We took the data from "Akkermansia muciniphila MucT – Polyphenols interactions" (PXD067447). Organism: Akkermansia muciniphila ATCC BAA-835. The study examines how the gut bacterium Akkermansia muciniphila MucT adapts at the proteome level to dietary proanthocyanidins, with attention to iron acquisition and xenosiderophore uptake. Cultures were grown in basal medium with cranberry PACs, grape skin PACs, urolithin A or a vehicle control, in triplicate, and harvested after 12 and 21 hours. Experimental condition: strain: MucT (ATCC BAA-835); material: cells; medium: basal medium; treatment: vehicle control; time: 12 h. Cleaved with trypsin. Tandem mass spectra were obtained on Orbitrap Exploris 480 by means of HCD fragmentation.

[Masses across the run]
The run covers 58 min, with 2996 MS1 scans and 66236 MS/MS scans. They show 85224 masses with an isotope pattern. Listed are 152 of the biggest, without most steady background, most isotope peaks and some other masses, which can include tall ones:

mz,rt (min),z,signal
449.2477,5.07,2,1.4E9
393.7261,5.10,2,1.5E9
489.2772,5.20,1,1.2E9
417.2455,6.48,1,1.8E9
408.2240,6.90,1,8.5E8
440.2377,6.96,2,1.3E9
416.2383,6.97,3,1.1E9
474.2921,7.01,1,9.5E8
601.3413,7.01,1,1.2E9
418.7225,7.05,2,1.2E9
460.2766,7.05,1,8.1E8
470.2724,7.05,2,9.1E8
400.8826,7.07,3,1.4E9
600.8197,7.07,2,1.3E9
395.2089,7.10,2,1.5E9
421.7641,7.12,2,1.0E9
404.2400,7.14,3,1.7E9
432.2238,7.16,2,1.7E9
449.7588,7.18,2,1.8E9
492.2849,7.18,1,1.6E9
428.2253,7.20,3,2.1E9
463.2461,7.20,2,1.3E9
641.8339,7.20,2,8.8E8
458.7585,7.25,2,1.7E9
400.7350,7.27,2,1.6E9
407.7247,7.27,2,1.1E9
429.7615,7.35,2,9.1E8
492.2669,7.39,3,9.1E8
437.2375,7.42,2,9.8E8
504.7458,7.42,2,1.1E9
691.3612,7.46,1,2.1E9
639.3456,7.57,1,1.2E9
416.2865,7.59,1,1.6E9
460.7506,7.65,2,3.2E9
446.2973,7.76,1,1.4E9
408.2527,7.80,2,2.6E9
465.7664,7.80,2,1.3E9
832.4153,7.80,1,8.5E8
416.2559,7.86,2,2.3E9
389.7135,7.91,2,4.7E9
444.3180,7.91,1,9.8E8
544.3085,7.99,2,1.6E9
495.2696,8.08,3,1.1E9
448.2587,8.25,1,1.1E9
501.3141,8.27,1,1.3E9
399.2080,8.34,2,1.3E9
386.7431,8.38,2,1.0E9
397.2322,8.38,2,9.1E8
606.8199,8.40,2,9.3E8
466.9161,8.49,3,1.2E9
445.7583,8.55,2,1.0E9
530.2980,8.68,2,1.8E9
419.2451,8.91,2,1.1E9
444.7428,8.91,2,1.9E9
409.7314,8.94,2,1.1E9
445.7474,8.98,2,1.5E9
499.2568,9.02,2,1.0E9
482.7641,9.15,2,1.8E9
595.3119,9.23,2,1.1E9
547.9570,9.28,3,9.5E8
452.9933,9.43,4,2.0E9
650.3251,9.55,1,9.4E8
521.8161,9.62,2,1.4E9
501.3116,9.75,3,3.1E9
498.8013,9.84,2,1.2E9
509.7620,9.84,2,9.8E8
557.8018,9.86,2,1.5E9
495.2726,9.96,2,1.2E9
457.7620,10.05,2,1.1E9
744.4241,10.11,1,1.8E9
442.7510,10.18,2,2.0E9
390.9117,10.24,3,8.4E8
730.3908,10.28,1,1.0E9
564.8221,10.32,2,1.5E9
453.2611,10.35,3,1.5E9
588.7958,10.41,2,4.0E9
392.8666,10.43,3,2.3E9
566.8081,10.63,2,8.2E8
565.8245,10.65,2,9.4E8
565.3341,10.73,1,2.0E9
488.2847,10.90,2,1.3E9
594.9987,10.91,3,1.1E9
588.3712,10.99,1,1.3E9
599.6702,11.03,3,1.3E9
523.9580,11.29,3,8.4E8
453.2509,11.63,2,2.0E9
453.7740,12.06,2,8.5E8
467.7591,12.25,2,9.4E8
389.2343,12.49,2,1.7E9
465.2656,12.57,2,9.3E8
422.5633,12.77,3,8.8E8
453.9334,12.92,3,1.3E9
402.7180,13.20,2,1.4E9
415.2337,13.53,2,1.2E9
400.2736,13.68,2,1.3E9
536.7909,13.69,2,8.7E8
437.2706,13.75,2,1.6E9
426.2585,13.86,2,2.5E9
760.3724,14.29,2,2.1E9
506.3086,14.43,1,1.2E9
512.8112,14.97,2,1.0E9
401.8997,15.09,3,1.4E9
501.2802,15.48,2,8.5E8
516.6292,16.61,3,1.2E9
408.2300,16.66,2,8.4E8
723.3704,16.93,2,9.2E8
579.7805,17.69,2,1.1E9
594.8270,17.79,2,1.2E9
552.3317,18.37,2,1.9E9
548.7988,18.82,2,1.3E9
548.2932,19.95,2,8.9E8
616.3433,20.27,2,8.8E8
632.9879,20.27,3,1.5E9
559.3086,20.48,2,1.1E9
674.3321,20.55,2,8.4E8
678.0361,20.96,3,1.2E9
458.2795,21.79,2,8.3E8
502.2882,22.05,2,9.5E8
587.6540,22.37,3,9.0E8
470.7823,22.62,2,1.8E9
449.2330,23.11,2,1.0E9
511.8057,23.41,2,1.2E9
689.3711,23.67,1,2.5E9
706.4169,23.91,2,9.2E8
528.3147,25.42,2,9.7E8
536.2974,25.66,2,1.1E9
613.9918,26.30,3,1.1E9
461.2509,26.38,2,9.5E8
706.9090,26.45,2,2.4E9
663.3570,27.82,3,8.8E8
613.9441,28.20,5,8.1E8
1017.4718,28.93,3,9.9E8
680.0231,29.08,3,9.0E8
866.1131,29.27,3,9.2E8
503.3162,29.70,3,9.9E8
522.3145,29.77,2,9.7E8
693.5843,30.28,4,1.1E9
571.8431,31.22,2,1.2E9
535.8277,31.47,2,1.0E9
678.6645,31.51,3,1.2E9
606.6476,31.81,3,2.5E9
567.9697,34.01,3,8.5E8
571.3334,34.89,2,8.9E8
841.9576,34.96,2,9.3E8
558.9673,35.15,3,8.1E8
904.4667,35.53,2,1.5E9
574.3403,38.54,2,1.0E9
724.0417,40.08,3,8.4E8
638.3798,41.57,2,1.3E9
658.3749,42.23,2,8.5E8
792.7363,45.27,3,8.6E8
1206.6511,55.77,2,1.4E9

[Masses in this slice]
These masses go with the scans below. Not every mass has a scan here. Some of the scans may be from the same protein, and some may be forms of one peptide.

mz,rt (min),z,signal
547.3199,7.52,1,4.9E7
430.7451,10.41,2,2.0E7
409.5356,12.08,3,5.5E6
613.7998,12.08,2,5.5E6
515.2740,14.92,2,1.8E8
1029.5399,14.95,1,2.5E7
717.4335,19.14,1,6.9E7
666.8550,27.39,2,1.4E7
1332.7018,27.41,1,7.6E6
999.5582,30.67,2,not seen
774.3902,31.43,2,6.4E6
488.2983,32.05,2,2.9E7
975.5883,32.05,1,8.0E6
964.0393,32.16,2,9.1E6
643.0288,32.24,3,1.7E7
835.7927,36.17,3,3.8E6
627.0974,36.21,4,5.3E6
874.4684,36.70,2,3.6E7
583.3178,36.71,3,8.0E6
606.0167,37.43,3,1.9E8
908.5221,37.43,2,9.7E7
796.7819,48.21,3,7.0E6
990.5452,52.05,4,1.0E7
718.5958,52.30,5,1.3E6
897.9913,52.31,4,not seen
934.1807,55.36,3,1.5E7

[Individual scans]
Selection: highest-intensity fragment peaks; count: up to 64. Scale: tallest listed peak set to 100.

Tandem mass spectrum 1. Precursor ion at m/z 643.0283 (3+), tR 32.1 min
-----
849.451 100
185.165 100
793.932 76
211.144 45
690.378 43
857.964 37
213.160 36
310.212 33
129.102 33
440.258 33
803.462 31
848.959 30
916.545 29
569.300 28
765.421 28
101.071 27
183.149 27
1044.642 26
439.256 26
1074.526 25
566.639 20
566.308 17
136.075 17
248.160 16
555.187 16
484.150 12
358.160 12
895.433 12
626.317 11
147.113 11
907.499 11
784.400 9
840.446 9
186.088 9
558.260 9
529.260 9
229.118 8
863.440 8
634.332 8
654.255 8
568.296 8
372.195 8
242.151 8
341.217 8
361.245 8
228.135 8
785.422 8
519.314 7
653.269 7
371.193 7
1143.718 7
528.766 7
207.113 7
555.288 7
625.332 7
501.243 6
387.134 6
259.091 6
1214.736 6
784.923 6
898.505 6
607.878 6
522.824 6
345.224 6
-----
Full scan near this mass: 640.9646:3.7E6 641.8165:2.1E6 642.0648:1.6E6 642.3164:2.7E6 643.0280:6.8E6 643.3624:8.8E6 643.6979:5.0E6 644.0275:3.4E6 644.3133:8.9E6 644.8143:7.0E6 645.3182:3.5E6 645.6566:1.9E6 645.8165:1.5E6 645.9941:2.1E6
Assignments: 147.113 = y1+, 248.160 = y2+, 361.245 = y3+, 519.314 = y5+, 690.378 = y7+, 803.462 = y8+, 916.545 = y9+, 1044.642 = y10+, 522.824 = y10++, 1143.718 = y11+, 1214.736 = y12+, 607.878 = y12++, 765.421 = y15++, 793.932 = y16++, 857.964 = y17++, 907.499 = y18++, 213.160 = b2+, 341.217 = b3+, 129.102 = y1-H2O+, 784.923 = y16-H2O++, 785.422 = y16-NH3++, 848.959 = y17-H2O++, 849.451 = y17-NH3++, 185.165 = a2+, 186.088 = internal QG, 228.135 = internal VQ, 387.134 = internal PCDA, 101.071 = immonium Q
Sequence: LVQGPCDAVKLLGNGTLTK
Est. probability: 99%
Source protein: Large ribosomal subunit protein uL15 (rplO, B2UQM8)

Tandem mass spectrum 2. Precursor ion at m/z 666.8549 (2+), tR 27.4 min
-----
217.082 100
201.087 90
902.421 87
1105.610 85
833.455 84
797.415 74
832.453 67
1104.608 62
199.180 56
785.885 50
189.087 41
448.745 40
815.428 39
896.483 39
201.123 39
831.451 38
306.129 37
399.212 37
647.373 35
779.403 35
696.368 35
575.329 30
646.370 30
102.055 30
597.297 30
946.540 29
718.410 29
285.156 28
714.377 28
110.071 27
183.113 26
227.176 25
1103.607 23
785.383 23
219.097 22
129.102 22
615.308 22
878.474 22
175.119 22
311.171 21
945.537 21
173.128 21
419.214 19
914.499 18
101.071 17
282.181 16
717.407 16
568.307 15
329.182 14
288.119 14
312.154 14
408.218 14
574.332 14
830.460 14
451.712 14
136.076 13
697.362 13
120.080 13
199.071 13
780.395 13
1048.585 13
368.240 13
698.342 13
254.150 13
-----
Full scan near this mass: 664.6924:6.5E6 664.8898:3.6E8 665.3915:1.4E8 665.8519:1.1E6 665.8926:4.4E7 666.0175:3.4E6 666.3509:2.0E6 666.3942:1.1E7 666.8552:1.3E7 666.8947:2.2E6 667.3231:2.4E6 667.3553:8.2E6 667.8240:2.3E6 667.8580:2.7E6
Assignments: 219.097 = y2+, 306.129 = y3+, 419.214 = y4+, 718.410 = y7+, 201.123 = b2+, 329.182 = b3+, 615.308 = b7+, 714.377 = b8+, 815.428 = b9+, 914.499 = b10+, 201.087 = y2-H2O+, 288.119 = y3-H2O+, 183.113 = b2-H2O+, 311.171 = b3-H2O+, 312.154 = b3-NH3+, 597.297 = b7-H2O+, 696.368 = b8-H2O+, 697.362 = b8-NH3+, 797.415 = b9-H2O+, 896.483 = b10-H2O+, 173.128 = a2+, 101.071 = immonium Q, 102.055 = immonium E
Sequence: VTQAGGTVTVLSEA
Est. probability: 99%
Source protein: Large ribosomal subunit protein uL15 (rplO, B2UQM8)

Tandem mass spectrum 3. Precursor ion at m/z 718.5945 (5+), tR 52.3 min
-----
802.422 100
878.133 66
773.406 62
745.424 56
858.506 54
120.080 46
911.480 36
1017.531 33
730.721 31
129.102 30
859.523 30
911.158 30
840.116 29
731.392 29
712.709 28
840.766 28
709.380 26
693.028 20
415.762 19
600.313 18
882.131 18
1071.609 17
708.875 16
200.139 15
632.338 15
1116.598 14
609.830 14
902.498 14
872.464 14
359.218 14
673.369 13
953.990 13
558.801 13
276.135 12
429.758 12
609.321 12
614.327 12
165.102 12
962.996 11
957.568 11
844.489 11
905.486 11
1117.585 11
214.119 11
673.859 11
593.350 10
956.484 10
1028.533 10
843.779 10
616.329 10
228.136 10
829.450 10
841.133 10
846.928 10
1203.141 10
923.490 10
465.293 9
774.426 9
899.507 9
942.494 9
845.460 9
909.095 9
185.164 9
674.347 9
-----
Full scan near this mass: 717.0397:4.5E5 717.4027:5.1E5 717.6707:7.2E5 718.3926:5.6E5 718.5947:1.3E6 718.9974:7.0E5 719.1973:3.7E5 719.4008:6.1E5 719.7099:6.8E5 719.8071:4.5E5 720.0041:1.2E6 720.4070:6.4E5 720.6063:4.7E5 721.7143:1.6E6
Assignments: 902.498 = y8+, 1017.531 = y9+, 1116.598 = y10+, 558.801 = y10++, 609.321 = y11++, 673.369 = y13++, 708.875 = y14++, 773.406 = y15++, 846.928 = y16++, 693.028 = y19+++, 730.721 = y20+++, 1203.141 = y22++, 802.422 = y22+++, 840.116 = y23+++, 878.133 = y24+++, 911.158 = y25+++, 276.135 = b2+, 632.338 = b5+, 745.424 = b6+, 858.506 = b7+, 429.758 = b7++, 957.568 = b8+, 1071.609 = b9+, 899.507 = b15++, 129.102 = y1-H2O+, 200.139 = y2-H2O+, 600.313 = y11-H2O++, 614.327 = b5-H2O+, 214.119 = internal VN, 228.136 = internal NL, 120.080 = immonium F, 709.380 = y14++ M+1
Sequence: FQDKILIVNLSQLERVFEAGATVDENTLRAAK
Est. probability: 99%
Source protein: Large ribosomal subunit protein uL15 (rplO, B2UQM8)

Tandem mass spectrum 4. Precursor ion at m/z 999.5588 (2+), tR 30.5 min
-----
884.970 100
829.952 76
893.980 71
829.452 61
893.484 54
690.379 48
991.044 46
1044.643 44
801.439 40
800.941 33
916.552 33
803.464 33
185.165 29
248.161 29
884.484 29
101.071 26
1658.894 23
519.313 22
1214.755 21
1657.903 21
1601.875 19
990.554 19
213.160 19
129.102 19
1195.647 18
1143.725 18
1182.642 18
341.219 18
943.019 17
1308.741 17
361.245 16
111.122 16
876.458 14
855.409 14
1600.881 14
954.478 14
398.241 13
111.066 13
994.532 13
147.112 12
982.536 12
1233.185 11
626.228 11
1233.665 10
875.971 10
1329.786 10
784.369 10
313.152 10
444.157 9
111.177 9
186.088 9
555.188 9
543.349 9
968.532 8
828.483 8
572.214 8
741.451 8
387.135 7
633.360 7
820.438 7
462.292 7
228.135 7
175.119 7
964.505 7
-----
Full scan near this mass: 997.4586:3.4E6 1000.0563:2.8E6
Against scan 1, this peptide measures about 71.04 Da heavier. Shared peaks include that scan's y3+, y5+, y7+, y8+, y9+, y10+, y11+ and y12+. Moved by the same mass, divided by the ion's charge: that scan's y15++ to 800.941, y16++ to 829.452, y17++ to 893.484, y18++ to 943.019.
Assignments: 147.112 = y1+, 248.161 = y2+, 361.245 = y3+, 462.292 = y4+, 519.313 = y5+, 633.360 = y6+, 690.379 = y7+, 803.464 = y8+, 916.552 = y9+, 1044.643 = y10+, 1143.725 = y11+, 1214.755 = y12+, 1329.786 = y13+, 1600.881 = y15+, 800.941 = y15++, 1657.903 = y16+, 829.452 = y16++, 893.484 = y17++, 943.019 = y18++, 213.160 = b2+, 341.219 = b3+, 398.241 = b4+, 784.369 = b7+, 855.409 = b8+, 954.478 = b9+, 1195.647 = b11+, 1308.741 = b12+, 875.971 = b17++, 129.102 = y1-H2O+, 820.438 = y16-H2O++, 884.484 = y17-H2O++, 884.970 = y17-NH3++, 185.165 = a2+, 990.554 = precursor-H2O++, 991.044 = precursor-NH3++, 186.088 = internal QG, 228.135 = internal VQ, 387.135 = internal PC[Propionamide]D, 444.157 = internal GPC[Propionamide]D, 101.071 = immonium Q, 801.439 = y15++ M+1, 829.952 = y16++ M+1, 893.980 = y17++ M+1, 1601.875 = y15+ M+1, 1658.894 = y16+ M+1
Sequence: LVQGPC[Propionamide]DAVKLLGNGTLTK
Est. probability: 75%
Other possibilities: other, 25%
Source protein: Large ribosomal subunit protein uL15 (rplO, B2UQM8), if the peptide is right

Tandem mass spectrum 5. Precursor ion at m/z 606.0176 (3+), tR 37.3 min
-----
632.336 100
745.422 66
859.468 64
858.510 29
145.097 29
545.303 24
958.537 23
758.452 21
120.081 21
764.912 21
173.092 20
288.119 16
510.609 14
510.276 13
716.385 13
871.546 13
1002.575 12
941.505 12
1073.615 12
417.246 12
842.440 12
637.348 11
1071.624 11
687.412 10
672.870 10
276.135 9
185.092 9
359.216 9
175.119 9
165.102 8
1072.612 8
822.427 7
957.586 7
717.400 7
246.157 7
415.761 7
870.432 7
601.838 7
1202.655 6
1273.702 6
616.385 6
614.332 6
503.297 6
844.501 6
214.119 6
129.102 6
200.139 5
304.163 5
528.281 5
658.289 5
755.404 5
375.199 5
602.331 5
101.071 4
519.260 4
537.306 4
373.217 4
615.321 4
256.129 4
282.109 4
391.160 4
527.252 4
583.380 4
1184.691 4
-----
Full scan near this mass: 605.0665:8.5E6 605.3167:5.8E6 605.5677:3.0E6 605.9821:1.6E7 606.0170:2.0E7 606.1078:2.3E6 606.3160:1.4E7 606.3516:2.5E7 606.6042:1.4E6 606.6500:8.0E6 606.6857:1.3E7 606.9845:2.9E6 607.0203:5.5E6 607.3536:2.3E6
Against scan 3, the neutral mass is about 1772.91 Da lighter. Recurring here: scan 3's b2+, b5+, b6+, b7+, b8+ and b9+.
Assignments: 175.119 = y1+, 304.163 = y2+, 417.246 = y3+, 545.303 = y4+, 859.468 = y7+, 958.537 = y8+, 276.135 = b2+, 391.160 = b3+, 519.260 = b4+, 632.336 = b5+, 745.422 = b6+, 373.217 = b6++, 858.510 = b7+, 957.586 = b8+, 1071.624 = b9+, 1184.691 = b10+, 528.281 = y4-NH3+, 842.440 = y7-NH3+, 941.505 = y8-NH3+, 614.332 = b5-H2O+, 615.321 = b5-NH3+, 214.119 = internal VN, 101.071 = immonium Q, 120.081 = immonium F
Sequence: FQDKILIVNLSQLER
Est. probability: 99%
Source protein: Large ribosomal subunit protein uL15 (rplO, B2UQM8)
Another precursor seems to contribute: TADPSAAEAMIAAIKEAR, 3+, precursor 605.98. Ions: 173.092 = b2+, 246.157 = y2+, 288.119 = b3+, 375.199 = y3+, 503.297 = y4+, 687.412 = y6+, 758.452 = y7+, 1002.575 = y9+, 1073.615 = y10+, 1202.655 = y11+, 1273.702 = y12+

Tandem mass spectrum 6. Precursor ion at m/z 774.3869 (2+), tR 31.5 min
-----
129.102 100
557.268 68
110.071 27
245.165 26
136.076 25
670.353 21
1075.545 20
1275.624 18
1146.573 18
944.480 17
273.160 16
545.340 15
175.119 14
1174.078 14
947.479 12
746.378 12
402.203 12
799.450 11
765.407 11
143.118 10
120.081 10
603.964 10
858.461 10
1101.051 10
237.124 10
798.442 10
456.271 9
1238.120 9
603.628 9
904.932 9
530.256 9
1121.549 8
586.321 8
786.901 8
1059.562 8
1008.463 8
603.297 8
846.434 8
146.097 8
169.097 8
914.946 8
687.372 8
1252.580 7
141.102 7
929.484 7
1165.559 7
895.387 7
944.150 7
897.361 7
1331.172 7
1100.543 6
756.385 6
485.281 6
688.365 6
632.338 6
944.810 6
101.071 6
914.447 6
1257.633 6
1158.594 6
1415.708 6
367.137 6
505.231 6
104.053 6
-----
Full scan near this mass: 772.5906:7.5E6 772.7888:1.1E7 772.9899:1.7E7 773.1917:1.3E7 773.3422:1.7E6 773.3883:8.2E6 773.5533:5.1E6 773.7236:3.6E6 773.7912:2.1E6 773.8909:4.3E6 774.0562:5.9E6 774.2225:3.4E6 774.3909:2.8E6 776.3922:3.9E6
Assignments: 175.119 = y1+, 632.338 = y5+, 846.434 = y7+, 947.479 = y8+, 1075.545 = y10+, 1146.573 = y11+, 1275.624 = y12+, 273.160 = b2+, 402.203 = b3+, 530.256 = b5+, 485.281 = y4-H2O+, 245.165 = a2+, 120.081 = immonium F
Sequence: [Delta:H(2)C(2)]-VFEAGATVDENTLR
Est. probability: 80%
Other possibilities: other, 20%
Source protein: Large ribosomal subunit protein uL15 (rplO, B2UQM8), if the peptide is right

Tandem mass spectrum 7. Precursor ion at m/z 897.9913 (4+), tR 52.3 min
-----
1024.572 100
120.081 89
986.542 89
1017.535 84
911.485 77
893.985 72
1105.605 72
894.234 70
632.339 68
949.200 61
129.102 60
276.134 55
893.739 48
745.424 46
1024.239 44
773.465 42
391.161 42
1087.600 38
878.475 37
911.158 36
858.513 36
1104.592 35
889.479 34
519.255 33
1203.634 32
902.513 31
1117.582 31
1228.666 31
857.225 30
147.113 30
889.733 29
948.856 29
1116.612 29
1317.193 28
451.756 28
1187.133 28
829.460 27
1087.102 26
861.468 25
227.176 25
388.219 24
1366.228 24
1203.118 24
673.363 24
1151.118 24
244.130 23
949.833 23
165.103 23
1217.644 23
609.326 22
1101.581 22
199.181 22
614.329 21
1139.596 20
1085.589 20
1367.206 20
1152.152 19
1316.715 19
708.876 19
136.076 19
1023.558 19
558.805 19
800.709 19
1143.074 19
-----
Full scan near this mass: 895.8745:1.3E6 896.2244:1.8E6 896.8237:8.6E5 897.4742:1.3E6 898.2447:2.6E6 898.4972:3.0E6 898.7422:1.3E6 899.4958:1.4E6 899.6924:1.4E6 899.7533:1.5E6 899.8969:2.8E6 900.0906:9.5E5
The same neutral mass as scan 3, at another charge and at about the same time. The peaks in common include that scan's y9+, y10+, y10++, y11++, y13++, y14++, y22++ and y25+++.
Assignments: 147.113 = y1+, 773.465 = y7+, 902.513 = y8+, 451.756 = y8++, 1017.535 = y9+, 1116.612 = y10+, 558.805 = y10++, 1217.644 = y11+, 609.326 = y11++, 673.363 = y13++, 708.876 = y14++, 1203.118 = y22++, 1366.228 = y25++, 911.158 = y25+++, 948.856 = y26+++, 986.542 = y27+++, 1024.239 = y28+++, 276.134 = b2+, 391.161 = b3+, 519.255 = b4+, 632.339 = b5+, 745.424 = b6+, 858.513 = b7+, 1087.102 = b18++, 1151.118 = b20++, 129.102 = y1-H2O+, 614.329 = b5-H2O+, 1228.666 = b22-NH3++, 893.739 = precursor-NH3++++, 199.181 = internal IL-CO, 227.176 = internal IL, 244.130 = internal DK, 120.081 = immonium F, 893.985 = precursor-NH3++++ M+1, 894.234 = precursor-NH3++++ M+2, 911.485 = y25+++ M+1, 1024.572 = y28+++ M+1, 1087.600 = b18++ M+1
Sequence: FQDKILIVNLSQLERVFEAGATVDENTLRAAK
Est. probability: 99%
Source protein: Large ribosomal subunit protein uL15 (rplO, B2UQM8)

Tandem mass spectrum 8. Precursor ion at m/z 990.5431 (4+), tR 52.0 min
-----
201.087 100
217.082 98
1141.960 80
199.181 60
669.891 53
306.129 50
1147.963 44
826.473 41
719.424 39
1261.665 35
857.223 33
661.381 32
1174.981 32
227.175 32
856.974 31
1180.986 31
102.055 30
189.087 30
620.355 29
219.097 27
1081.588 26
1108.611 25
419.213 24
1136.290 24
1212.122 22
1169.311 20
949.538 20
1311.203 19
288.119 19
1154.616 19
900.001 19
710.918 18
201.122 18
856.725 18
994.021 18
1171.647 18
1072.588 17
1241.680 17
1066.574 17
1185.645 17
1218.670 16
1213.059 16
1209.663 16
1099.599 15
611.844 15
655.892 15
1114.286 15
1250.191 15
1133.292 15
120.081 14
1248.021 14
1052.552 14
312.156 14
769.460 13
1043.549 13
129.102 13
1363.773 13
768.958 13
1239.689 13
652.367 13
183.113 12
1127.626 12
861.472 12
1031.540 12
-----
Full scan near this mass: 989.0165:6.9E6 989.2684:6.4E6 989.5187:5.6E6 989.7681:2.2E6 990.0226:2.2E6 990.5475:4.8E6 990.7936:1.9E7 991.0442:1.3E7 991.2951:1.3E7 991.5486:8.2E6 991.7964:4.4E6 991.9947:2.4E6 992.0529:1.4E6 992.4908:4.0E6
Against scan 2, this peptide measures about 2626.45 Da heavier. Shared peaks include scan 2's y2+, y3+ and y4+.
Assignments: 219.097 = y2+, 306.129 = y3+, 419.213 = y4+, 1031.540 = y21++, 1154.616 = y23++, 1212.122 = y24++, 1261.665 = y25++, 1311.203 = y26++, 227.175 = b2+, 1239.689 = b12+, 620.355 = b12++, 669.891 = b13++, 719.424 = b14++, 768.958 = b15++, 826.473 = b16++, 900.001 = b17++, 949.538 = b18++, 1185.645 = b23++, 1250.191 = b24++, 1363.773 = b26++, 1114.286 = b33+++, 1147.963 = b34+++, 1180.986 = b35+++, 1218.670 = b36+++, 201.087 = y2-H2O+, 288.119 = y3-H2O+, 652.367 = b7-NH3+, 611.844 = b12-NH3++, 661.381 = b13-NH3++, 710.918 = b14-NH3++, 1241.680 = b24-NH3++, 199.181 = a2+, 183.113 = internal VT-H2O, 189.087 = internal SE-CO, 201.122 = internal VT, 217.082 = internal SE, 102.055 = immonium E, 120.081 = immonium F, 769.460 = b15++ M+1
Sequence: LLGNGTLTKNLNVVVDFVSASAREKVTQAGGTVTVLSEA
Est. probability: 90%
Source protein: Large ribosomal subunit protein uL15 (rplO, B2UQM8)

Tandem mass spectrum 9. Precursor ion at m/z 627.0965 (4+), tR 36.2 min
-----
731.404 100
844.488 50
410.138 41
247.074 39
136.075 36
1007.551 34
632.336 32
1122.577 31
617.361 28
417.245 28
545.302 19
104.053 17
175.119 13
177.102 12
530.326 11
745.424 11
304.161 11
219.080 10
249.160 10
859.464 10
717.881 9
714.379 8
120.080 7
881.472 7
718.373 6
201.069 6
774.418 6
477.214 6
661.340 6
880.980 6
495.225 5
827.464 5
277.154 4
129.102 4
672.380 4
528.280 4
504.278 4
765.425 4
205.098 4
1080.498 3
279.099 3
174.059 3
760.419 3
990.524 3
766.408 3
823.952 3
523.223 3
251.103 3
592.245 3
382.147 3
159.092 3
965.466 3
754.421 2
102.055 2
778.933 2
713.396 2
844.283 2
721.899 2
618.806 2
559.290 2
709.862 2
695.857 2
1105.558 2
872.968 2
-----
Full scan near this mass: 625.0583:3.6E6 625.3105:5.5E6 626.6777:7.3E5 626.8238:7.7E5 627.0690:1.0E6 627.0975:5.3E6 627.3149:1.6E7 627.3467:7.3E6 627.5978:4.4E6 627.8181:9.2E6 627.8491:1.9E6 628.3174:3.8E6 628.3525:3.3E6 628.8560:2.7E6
Relative to scan 5, the neutral mass is about 689.33 Da heavier. The peaks in common include that scan's y1+, y2+, y3+, y4+ and y7+. Shifted by that mass, divided by the ion's charge: that scan's b2+ to 965.466 (b8+ here), b3+ to 1080.498 (b9+ here), b6++ to 717.881 (b12++ here).
Assignments: 175.119 = y1+, 304.161 = y2+, 417.245 = y3+, 545.302 = y4+, 632.336 = y5+, 745.424 = y6+, 859.464 = y7+, 205.098 = b2+, 965.466 = b8+, 1080.498 = b9+, 661.340 = b11++, 717.881 = b12++, 774.418 = b13++, 823.952 = b14++, 880.980 = b15++, 528.280 = y4-NH3+, 765.425 = b13-H2O++, 177.102 = a2+, 102.055 = immonium E, 120.080 = immonium F
Sequence: GFNNTRFQDKILIVNLSQLER
Est. probability: 99%
Source protein: Large ribosomal subunit protein uL15 (rplO, B2UQM8)

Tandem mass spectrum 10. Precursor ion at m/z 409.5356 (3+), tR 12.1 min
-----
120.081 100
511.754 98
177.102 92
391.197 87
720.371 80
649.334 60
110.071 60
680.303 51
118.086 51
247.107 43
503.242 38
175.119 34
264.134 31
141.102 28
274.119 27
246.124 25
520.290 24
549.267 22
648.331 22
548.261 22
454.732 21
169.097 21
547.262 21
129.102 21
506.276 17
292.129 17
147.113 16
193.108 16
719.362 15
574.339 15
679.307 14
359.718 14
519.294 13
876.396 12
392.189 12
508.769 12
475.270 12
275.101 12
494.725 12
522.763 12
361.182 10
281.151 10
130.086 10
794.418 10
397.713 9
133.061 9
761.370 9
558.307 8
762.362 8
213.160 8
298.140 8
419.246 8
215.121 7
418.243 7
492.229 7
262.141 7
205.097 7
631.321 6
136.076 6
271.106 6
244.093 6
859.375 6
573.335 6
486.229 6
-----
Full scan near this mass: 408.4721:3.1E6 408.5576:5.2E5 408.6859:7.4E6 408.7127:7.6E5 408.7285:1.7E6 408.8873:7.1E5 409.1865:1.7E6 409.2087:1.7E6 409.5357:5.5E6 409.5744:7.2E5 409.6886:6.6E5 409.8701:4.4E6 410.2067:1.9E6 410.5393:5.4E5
Assignments: 147.113 = y1+, 262.141 = y2+, 794.418 = y6+, 397.713 = y6++, 454.732 = y7++, 511.754 = y8++, 205.097 = b2+, 129.102 = y1-H2O+, 130.086 = y1-NH3+, 503.242 = y8-NH3++, 177.102 = a2+, 547.262 = internal RFQD, 120.081 = immonium F
Sequence: GFNNTRFQDK
Est. probability: 99%
Source protein: Large ribosomal subunit protein uL15 (rplO, B2UQM8)

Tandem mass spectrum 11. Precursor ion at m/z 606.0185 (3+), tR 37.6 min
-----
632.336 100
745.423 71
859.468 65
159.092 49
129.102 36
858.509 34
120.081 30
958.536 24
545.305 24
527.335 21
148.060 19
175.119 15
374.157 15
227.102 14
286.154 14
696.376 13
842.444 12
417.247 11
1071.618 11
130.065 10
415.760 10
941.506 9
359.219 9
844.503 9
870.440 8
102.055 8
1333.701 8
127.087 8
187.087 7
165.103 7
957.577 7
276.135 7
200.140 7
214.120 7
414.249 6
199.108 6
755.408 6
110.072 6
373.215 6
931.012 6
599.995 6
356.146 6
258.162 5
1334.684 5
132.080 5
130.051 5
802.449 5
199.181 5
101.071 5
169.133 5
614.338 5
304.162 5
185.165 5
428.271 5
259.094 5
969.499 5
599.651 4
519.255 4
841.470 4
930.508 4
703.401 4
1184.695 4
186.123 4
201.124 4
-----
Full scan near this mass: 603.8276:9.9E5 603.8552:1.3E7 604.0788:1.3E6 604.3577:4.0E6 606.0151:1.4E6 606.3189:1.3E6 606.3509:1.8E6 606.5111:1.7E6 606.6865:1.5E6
Same precursor as scan 5 and at about the same time. Shared peaks include scan 5's b9+, b10+, y1+, y2+, y3+, y4+, y7+ and y8+.
Assignments: 175.119 = y1+, 304.162 = y2+, 417.247 = y3+, 545.305 = y4+, 859.468 = y7+, 958.536 = y8+, 276.135 = b2+, 519.255 = b4+, 632.336 = b5+, 745.423 = b6+, 373.215 = b6++, 858.509 = b7+, 957.577 = b8+, 1071.618 = b9+, 1184.695 = b10+, 286.154 = y2-H2O+, 842.444 = y7-NH3+, 941.506 = y8-NH3+, 614.338 = b5-H2O+, 841.470 = b7-NH3+, 186.123 = internal VN-CO, 201.124 = internal LS, 214.120 = internal VN, 101.071 = immonium Q, 102.055 = immonium E, 120.081 = immonium F
Sequence: FQDKILIVNLSQLER
Est. probability: 99%
Source protein: Large ribosomal subunit protein uL15 (rplO, B2UQM8)

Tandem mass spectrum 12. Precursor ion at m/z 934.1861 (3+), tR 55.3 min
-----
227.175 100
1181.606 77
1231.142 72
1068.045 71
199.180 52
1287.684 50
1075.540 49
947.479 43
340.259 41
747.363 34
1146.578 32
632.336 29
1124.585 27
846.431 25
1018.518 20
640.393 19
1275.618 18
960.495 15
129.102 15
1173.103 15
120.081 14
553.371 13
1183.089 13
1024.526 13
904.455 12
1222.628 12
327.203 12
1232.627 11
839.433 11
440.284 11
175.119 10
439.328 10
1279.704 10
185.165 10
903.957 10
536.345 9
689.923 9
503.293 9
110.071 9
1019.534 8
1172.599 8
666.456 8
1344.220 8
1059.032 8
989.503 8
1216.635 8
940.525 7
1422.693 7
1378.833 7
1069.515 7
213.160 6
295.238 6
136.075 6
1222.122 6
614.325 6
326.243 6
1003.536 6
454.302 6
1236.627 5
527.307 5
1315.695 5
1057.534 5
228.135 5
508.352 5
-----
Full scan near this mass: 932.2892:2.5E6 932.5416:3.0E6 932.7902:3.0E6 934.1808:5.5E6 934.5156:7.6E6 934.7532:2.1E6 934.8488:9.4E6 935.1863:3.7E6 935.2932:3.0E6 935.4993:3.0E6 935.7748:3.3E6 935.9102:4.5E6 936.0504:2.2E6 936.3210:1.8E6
Assignments: 175.119 = y1+, 503.293 = y4+, 632.336 = y5+, 747.363 = y6+, 846.431 = y7+, 947.479 = y8+, 1018.518 = y9+, 1075.540 = y10+, 1146.578 = y11+, 1275.618 = y12+, 1422.693 = y13+, 839.433 = y15++, 903.957 = y16++, 960.495 = y17++, 1024.526 = y18++, 1068.045 = y19++, 1124.585 = y20++, 1181.606 = y21++, 1231.142 = y22++, 1287.684 = y23++, 1344.220 = y24++, 227.175 = b2+, 340.259 = b3+, 439.328 = b4+, 553.371 = b5+, 666.456 = b6+, 640.393 = b11++, 1378.833 = b12+, 689.923 = b12++, 614.325 = y5-H2O+, 1057.534 = y10-H2O+, 1059.032 = y19-H2O++, 1172.599 = y21-H2O++, 1173.103 = y21-NH3++, 1222.122 = y22-H2O++, 1222.628 = y22-NH3++, 536.345 = b5-NH3+, 199.180 = a2+, 185.165 = internal IV-CO, 213.160 = internal IV, 228.135 = internal NL, 326.243 = internal LIV, 327.203 = internal IVN, 440.284 = internal LIVN, 120.081 = immonium F, 904.455 = y16++ M+1
Sequence: ILIVNLSQLERVFEAGATVDENTLR
Est. probability: 90%
Source protein: Large ribosomal subunit protein uL15 (rplO, B2UQM8)

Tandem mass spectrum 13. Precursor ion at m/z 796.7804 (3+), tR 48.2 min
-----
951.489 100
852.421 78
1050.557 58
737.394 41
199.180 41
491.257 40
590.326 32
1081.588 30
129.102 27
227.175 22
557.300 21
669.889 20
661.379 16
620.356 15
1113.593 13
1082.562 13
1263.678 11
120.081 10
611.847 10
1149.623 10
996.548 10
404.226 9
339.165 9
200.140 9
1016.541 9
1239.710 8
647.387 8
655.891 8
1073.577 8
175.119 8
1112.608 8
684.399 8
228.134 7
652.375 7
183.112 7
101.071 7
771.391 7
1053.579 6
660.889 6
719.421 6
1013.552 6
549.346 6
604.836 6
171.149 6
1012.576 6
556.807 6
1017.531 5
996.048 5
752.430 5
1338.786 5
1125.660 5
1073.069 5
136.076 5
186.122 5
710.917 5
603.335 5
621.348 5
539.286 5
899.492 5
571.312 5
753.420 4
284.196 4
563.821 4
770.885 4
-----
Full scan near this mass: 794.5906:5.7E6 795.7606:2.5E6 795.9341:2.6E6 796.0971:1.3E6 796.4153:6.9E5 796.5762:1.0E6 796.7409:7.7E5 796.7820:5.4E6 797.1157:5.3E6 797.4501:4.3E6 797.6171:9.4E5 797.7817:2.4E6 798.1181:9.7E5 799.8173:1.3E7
Relative to scan 8, this peptide measures about 1570.82 Da lighter. Shared peaks include scan 8's b2+, b12+, b12++, b13++ and b14++.
Assignments: 175.119 = y1+, 404.226 = y4+, 491.257 = y5+, 590.326 = y6+, 737.394 = y7+, 852.421 = y8+, 951.489 = y9+, 1050.557 = y10+, 1149.623 = y11+, 1263.678 = y12+, 996.048 = y19++, 1081.588 = y21++, 227.175 = b2+, 284.196 = b3+, 1012.576 = b10+, 1125.660 = b11+, 1239.710 = b12+, 620.356 = b12++, 1338.786 = b13+, 669.889 = b13++, 719.421 = b14++, 1073.069 = y21-NH3++, 539.286 = b6-NH3+, 652.375 = b7-NH3+, 752.430 = b8-H2O+, 753.420 = b8-NH3+, 611.847 = b12-NH3++, 660.889 = b13-H2O++, 661.379 = b13-NH3++, 710.917 = b14-NH3++, 199.180 = a2+, 200.140 = internal NL-CO, 228.134 = internal NL, 120.081 = immonium F, 996.548 = y19++ M+1, 1073.577 = y21-NH3++ M+1
Sequence: LLGNGTLTKNLNVVVDFVSASAR
Est. probability: 99%
Source protein: Large ribosomal subunit protein uL15 (rplO, B2UQM8)

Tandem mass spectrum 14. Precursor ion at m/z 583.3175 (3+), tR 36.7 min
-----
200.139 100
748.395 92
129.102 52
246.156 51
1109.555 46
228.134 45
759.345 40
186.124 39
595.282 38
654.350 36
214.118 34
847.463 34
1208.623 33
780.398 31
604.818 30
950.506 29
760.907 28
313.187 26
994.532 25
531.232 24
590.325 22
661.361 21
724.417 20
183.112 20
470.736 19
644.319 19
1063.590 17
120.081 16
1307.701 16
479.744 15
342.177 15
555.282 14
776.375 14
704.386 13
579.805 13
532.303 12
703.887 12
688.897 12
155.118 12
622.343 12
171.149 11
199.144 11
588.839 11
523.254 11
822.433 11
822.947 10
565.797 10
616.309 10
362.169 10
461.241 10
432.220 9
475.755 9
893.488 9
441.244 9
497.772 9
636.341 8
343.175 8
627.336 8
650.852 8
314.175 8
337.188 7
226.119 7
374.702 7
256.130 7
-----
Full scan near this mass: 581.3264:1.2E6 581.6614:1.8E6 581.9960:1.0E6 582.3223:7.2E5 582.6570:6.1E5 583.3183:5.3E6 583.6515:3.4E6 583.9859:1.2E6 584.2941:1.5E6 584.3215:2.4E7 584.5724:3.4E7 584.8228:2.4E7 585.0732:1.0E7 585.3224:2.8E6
Assignments: 590.325 = y5+, 661.361 = y6+, 748.395 = y7+, 374.702 = y7++, 847.463 = y8+, 994.532 = y9+, 497.772 = y9++, 1109.555 = y10+, 555.282 = y10++, 1208.623 = y11+, 604.818 = y11++, 1307.701 = y12+, 654.350 = y12++, 703.887 = y13++, 760.907 = y14++, 228.134 = b2+, 342.177 = b3+, 441.244 = b4+, 129.102 = y1-H2O+, 200.139 = a2+, 171.149 = internal VV-CO, 186.124 = internal NV-CO, 199.144 = internal VV, 214.118 = internal NV, 313.187 = internal NVV, 362.169 = internal VDF, 461.241 = internal VVDF, 120.081 = immonium F, 704.386 = y13++ M+1
Sequence: NLNVVVDFVSASAREK
Est. probability: 99%
Source protein: Large ribosomal subunit protein uL15 (rplO, B2UQM8)

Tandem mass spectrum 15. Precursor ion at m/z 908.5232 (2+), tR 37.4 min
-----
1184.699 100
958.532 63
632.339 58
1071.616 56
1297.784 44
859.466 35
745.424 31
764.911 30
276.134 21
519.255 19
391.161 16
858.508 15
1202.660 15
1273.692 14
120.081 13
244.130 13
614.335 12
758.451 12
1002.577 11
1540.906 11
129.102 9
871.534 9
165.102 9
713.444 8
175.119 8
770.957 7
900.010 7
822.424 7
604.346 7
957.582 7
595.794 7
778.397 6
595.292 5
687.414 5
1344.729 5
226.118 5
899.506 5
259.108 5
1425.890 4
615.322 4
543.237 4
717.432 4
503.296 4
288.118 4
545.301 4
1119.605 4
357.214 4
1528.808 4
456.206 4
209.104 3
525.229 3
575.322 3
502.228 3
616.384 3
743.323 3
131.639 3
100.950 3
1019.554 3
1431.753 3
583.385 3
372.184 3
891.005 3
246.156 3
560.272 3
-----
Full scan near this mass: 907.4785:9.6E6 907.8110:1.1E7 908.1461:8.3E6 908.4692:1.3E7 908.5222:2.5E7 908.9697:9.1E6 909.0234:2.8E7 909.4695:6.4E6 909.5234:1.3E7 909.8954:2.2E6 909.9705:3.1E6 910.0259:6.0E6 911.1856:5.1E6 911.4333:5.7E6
The same neutral mass as scan 5, in a different charge state and at about the same time. Shared peaks include scan 5's b7+, b8+, b9+, b10+, y1+, y4+, y7+ and y8+.
Assignments: 175.119 = y1+, 545.301 = y4+, 859.466 = y7+, 958.532 = y8+, 1297.784 = y11+, 1425.890 = y12+, 713.444 = y12++, 1540.906 = y13+, 770.957 = y13++, 276.134 = b2+, 391.161 = b3+, 519.255 = b4+, 632.339 = b5+, 745.424 = b6+, 858.508 = b7+, 957.582 = b8+, 1071.616 = b9+, 1184.699 = b10+, 259.108 = b2-NH3+, 502.228 = b4-NH3+, 614.335 = b5-H2O+, 604.346 = a5+, 717.432 = a6+, 900.010 = precursor-NH3++, 244.130 = internal DK, 357.214 = internal DKI, 120.081 = immonium F
Sequence: FQDKILIVNLSQLER
Est. probability: 99%
Source protein: Large ribosomal subunit protein uL15 (rplO, B2UQM8)
Another precursor seems to contribute: TADPSAAEAMIAAIKEAR, 2+, precursor 908.47. Ions: 246.156 = y2+, 288.118 = b3+, 503.296 = y4+, 543.237 = b6+, 687.414 = y6+, 743.323 = b8+, 758.451 = y7+, 871.534 = y8+, 1002.577 = y9+, 1202.660 = y11+, 1273.692 = y12+, 1344.729 = y13+, 1431.753 = y14+, 1528.808 = y15+

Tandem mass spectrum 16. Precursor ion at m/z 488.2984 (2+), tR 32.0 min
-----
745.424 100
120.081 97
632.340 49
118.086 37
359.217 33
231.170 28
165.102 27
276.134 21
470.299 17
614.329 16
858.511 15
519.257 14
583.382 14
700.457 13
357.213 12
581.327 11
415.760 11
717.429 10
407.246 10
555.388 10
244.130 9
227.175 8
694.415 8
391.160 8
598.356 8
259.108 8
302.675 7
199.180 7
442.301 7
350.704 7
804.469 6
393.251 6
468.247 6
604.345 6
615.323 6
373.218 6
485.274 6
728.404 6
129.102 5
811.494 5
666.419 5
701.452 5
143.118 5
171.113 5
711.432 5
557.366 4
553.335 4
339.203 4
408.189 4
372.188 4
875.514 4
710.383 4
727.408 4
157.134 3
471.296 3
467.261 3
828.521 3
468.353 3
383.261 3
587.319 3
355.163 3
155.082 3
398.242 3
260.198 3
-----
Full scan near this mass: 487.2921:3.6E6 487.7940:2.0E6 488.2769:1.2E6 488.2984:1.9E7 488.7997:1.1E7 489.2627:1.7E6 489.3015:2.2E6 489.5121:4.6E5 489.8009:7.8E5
Compared with scan 5, this peptide measures about 840.45 Da lighter. The peaks in common include that scan's b2+, b3+, b4+, b5+, b6+, b6++ and b7+. Moved by the same mass: that scan's y8+ to 118.086 (y1+ here).
Assignments: 118.086 = y1+, 231.170 = y2+, 700.457 = y6+, 828.521 = y7+, 276.134 = b2+, 391.160 = b3+, 519.257 = b4+, 632.340 = b5+, 745.424 = b6+, 373.218 = b6++, 858.511 = b7+, 811.494 = y7-NH3+, 259.108 = b2-NH3+, 614.329 = b5-H2O+, 727.408 = b6-H2O+, 728.404 = b6-NH3+, 604.345 = a5+, 717.429 = a6+, 199.180 = internal IL-CO, 227.175 = internal IL, 244.130 = internal DK, 357.213 = internal DKI, 372.188 = internal QDK, 468.353 = internal KILI, 470.299 = internal DKIL, 485.274 = internal QDKI, 120.081 = immonium F
Sequence: FQDKILIV
Est. probability: 99%
Source protein: Large ribosomal subunit protein uL15 (rplO, B2UQM8)

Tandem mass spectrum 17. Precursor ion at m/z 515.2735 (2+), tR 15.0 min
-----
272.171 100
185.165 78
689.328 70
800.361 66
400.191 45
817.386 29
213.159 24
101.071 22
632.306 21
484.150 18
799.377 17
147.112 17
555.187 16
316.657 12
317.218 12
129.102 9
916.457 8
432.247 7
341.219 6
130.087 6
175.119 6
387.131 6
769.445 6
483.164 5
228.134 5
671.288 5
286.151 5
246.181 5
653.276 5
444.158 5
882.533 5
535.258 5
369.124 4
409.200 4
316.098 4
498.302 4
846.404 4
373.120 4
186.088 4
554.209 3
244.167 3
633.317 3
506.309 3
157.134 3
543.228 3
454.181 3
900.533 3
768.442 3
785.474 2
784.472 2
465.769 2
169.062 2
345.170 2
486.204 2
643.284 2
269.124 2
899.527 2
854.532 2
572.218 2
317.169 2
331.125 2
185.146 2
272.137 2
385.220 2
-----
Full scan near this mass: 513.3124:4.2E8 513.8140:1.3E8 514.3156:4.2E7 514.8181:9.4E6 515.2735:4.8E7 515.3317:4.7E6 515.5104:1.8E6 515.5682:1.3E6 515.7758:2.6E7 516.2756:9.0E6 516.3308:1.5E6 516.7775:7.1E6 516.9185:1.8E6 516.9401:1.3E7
Against scan 1, the neutral mass is about 897.53 Da lighter. The peaks in common include scan 1's b2+, b3+ and y1+. Moved by the same mass, divided by the ion's charge: scan 1's y11+ to 246.181 (y2+ here), y15++ to 316.657 (y6++ here), y16++ to 345.170 (y7++ here), y17++ to 409.200 (y8++ here).
Assignments: 147.112 = y1+, 246.181 = y2+, 317.218 = y3+, 432.247 = y4+, 535.258 = y5+, 632.306 = y6+, 316.657 = y6++, 689.328 = y7+, 345.170 = y7++, 817.386 = y8+, 409.200 = y8++, 916.457 = y9+, 213.159 = b2+, 341.219 = b3+, 129.102 = y1-H2O+, 130.087 = y1-NH3+, 799.377 = y8-H2O+, 800.361 = y8-NH3+, 400.191 = y8-H2O++, 185.165 = a2+, 186.088 = internal QG, 228.134 = internal VQ, 316.098 = internal PCD, 373.120 = internal GPCD, 387.131 = internal PCDA, 486.204 = internal PCDAV, 101.071 = immonium Q
Sequence: LVQGPCDAVK
Est. probability: 99%
Source protein: Large ribosomal subunit protein uL15 (rplO, B2UQM8)

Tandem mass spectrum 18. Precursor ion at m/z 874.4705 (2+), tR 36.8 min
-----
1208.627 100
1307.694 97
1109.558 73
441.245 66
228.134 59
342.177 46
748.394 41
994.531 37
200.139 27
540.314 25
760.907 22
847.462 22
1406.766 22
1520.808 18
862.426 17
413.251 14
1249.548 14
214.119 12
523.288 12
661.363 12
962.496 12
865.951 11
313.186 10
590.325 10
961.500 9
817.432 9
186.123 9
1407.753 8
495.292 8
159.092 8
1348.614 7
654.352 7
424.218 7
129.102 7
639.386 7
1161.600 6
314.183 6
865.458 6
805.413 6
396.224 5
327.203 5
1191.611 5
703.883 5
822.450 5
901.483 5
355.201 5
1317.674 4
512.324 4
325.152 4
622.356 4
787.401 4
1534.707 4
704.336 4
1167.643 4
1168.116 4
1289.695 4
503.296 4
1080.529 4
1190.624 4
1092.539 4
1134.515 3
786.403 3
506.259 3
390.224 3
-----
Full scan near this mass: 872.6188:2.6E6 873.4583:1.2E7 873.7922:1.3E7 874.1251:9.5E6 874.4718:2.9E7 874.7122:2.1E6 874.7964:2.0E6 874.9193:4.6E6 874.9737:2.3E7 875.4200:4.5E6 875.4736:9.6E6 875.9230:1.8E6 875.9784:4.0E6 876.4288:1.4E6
Same neutral mass as scan 14, in a different charge state and at about the same time. Recurring here: scan 14's y8+, y9+, y10+, y11+, y12+, y12++, y13++ and y14++.
Assignments: 503.296 = y4+, 590.325 = y5+, 661.363 = y6+, 748.394 = y7+, 847.462 = y8+, 994.531 = y9+, 1109.558 = y10+, 1208.627 = y11+, 1307.694 = y12+, 654.352 = y12++, 1406.766 = y13+, 703.883 = y13++, 1520.808 = y14+, 760.907 = y14++, 228.134 = b2+, 342.177 = b3+, 441.245 = b4+, 540.314 = b5+, 639.386 = b6+, 901.483 = b8+, 129.102 = y1-H2O+, 1092.539 = y10-NH3+, 1190.624 = y11-H2O+, 1289.695 = y12-H2O+, 325.152 = b3-NH3+, 424.218 = b4-NH3+, 523.288 = b5-NH3+, 622.356 = b6-NH3+, 200.139 = a2+, 314.183 = a3+, 413.251 = a4+, 865.458 = precursor-H2O++, 865.951 = precursor-NH3++, 186.123 = internal NV-CO, 214.119 = internal NV, 313.186 = internal NVV, 327.203 = internal LNV
Sequence: NLNVVVDFVSASAREK
Est. probability: 99%
Source protein: Large ribosomal subunit protein uL15 (rplO, B2UQM8)
Another precursor seems to contribute: TIWVDCDVLQADGGTR, 2+, precursor 874.92. Ions: 704.336 = y7+, 1134.515 = y11+, 1249.548 = y12+, 1348.614 = y13+

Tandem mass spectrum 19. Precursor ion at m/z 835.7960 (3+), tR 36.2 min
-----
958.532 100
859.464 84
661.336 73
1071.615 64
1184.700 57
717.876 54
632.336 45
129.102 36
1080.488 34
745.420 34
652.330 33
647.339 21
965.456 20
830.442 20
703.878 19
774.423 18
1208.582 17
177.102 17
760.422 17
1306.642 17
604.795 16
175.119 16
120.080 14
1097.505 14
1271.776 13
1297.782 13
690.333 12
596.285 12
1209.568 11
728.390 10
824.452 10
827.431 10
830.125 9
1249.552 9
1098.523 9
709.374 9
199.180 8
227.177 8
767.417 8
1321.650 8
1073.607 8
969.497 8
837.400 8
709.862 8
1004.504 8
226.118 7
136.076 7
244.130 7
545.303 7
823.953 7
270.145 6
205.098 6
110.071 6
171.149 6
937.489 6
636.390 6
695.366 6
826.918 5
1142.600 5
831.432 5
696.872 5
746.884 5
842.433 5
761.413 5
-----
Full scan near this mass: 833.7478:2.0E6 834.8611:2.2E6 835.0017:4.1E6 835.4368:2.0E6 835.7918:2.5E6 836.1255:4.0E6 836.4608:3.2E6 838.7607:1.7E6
Same neutral mass as scan 9, in a different charge state and at about the same time. The peaks in common include scan 9's b12++, b13++, b14++, y1+, y4+, y5+, y6+ and y7+.
Assignments: 175.119 = y1+, 545.303 = y4+, 632.336 = y5+, 745.420 = y6+, 859.464 = y7+, 958.532 = y8+, 1071.615 = y9+, 1184.700 = y10+, 1297.782 = y11+, 205.098 = b2+, 690.333 = b6+, 837.400 = b7+, 965.456 = b8+, 1080.488 = b9+, 1208.582 = b10+, 604.795 = b10++, 661.336 = b11++, 717.876 = b12++, 774.423 = b13++, 823.953 = b14++, 728.390 = y6-NH3+, 842.433 = y7-NH3+, 596.285 = b10-NH3++, 652.330 = b11-H2O++, 177.102 = a2+, 199.180 = internal IL-CO, 227.177 = internal IL, 244.130 = internal DK, 120.080 = immonium F, 824.452 = b14++ M+1
Sequence: GFNNTRFQDKILIVNLSQLER
Est. probability: 99%
Source protein: Large ribosomal subunit protein uL15 (rplO, B2UQM8)

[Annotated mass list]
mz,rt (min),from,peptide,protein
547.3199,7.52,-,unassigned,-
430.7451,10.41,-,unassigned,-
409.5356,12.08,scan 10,GFNNTRFQDK,rplO
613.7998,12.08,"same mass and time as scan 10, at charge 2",GFNNTRFQDK,rplO
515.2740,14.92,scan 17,LVQGPCDAVK,rplO
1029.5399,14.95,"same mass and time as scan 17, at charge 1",LVQGPCDAVK,rplO
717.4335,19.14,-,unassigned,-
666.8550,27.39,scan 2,VTQAGGTVTVLSEA,rplO
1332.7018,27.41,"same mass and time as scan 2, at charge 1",VTQAGGTVTVLSEA,rplO
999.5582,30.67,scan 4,LVQGPC[Propionamide]DAVKLLGNGTLTK (uncertain),"rplO, if the peptide is right"
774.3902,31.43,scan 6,[Delta:H(2)C(2)]-VFEAGATVDENTLR (uncertain),"rplO, if the peptide is right"
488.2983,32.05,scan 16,FQDKILIV,rplO
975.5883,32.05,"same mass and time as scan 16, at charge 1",FQDKILIV,rplO
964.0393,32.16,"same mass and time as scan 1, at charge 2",LVQGPCDAVKLLGNGTLTK,rplO
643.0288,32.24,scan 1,LVQGPCDAVKLLGNGTLTK,rplO
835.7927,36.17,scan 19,GFNNTRFQDKILIVNLSQLER,rplO
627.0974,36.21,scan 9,GFNNTRFQDKILIVNLSQLER,rplO
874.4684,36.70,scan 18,NLNVVVDFVSASAREK,rplO
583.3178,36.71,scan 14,NLNVVVDFVSASAREK,rplO
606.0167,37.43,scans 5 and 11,FQDKILIVNLSQLER,rplO
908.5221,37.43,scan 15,FQDKILIVNLSQLER,rplO
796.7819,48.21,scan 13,LLGNGTLTKNLNVVVDFVSASAR,rplO
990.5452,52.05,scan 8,LLGNGTLTKNLNVVVDFVSASAREKVTQAGGTVTVLSEA,rplO
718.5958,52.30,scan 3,FQDKILIVNLSQLERVFEAGATVDENTLRAAK,rplO
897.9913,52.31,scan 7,FQDKILIVNLSQLERVFEAGATVDENTLRAAK,rplO
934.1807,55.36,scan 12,ILIVNLSQLERVFEAGATVDENTLR,rplO

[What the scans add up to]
- Scans 1, 2, 3, 5, 7, 8, 9, 10, 11, 12, 13, 14, 15, 16, 17, 18 and 19: 12 peptides of Large ribosomal subunit protein uL15 (rplO, B2UQM8). These scans cover residues 66-152 of its 152 residues. Scans 4 and 6 may belong here too.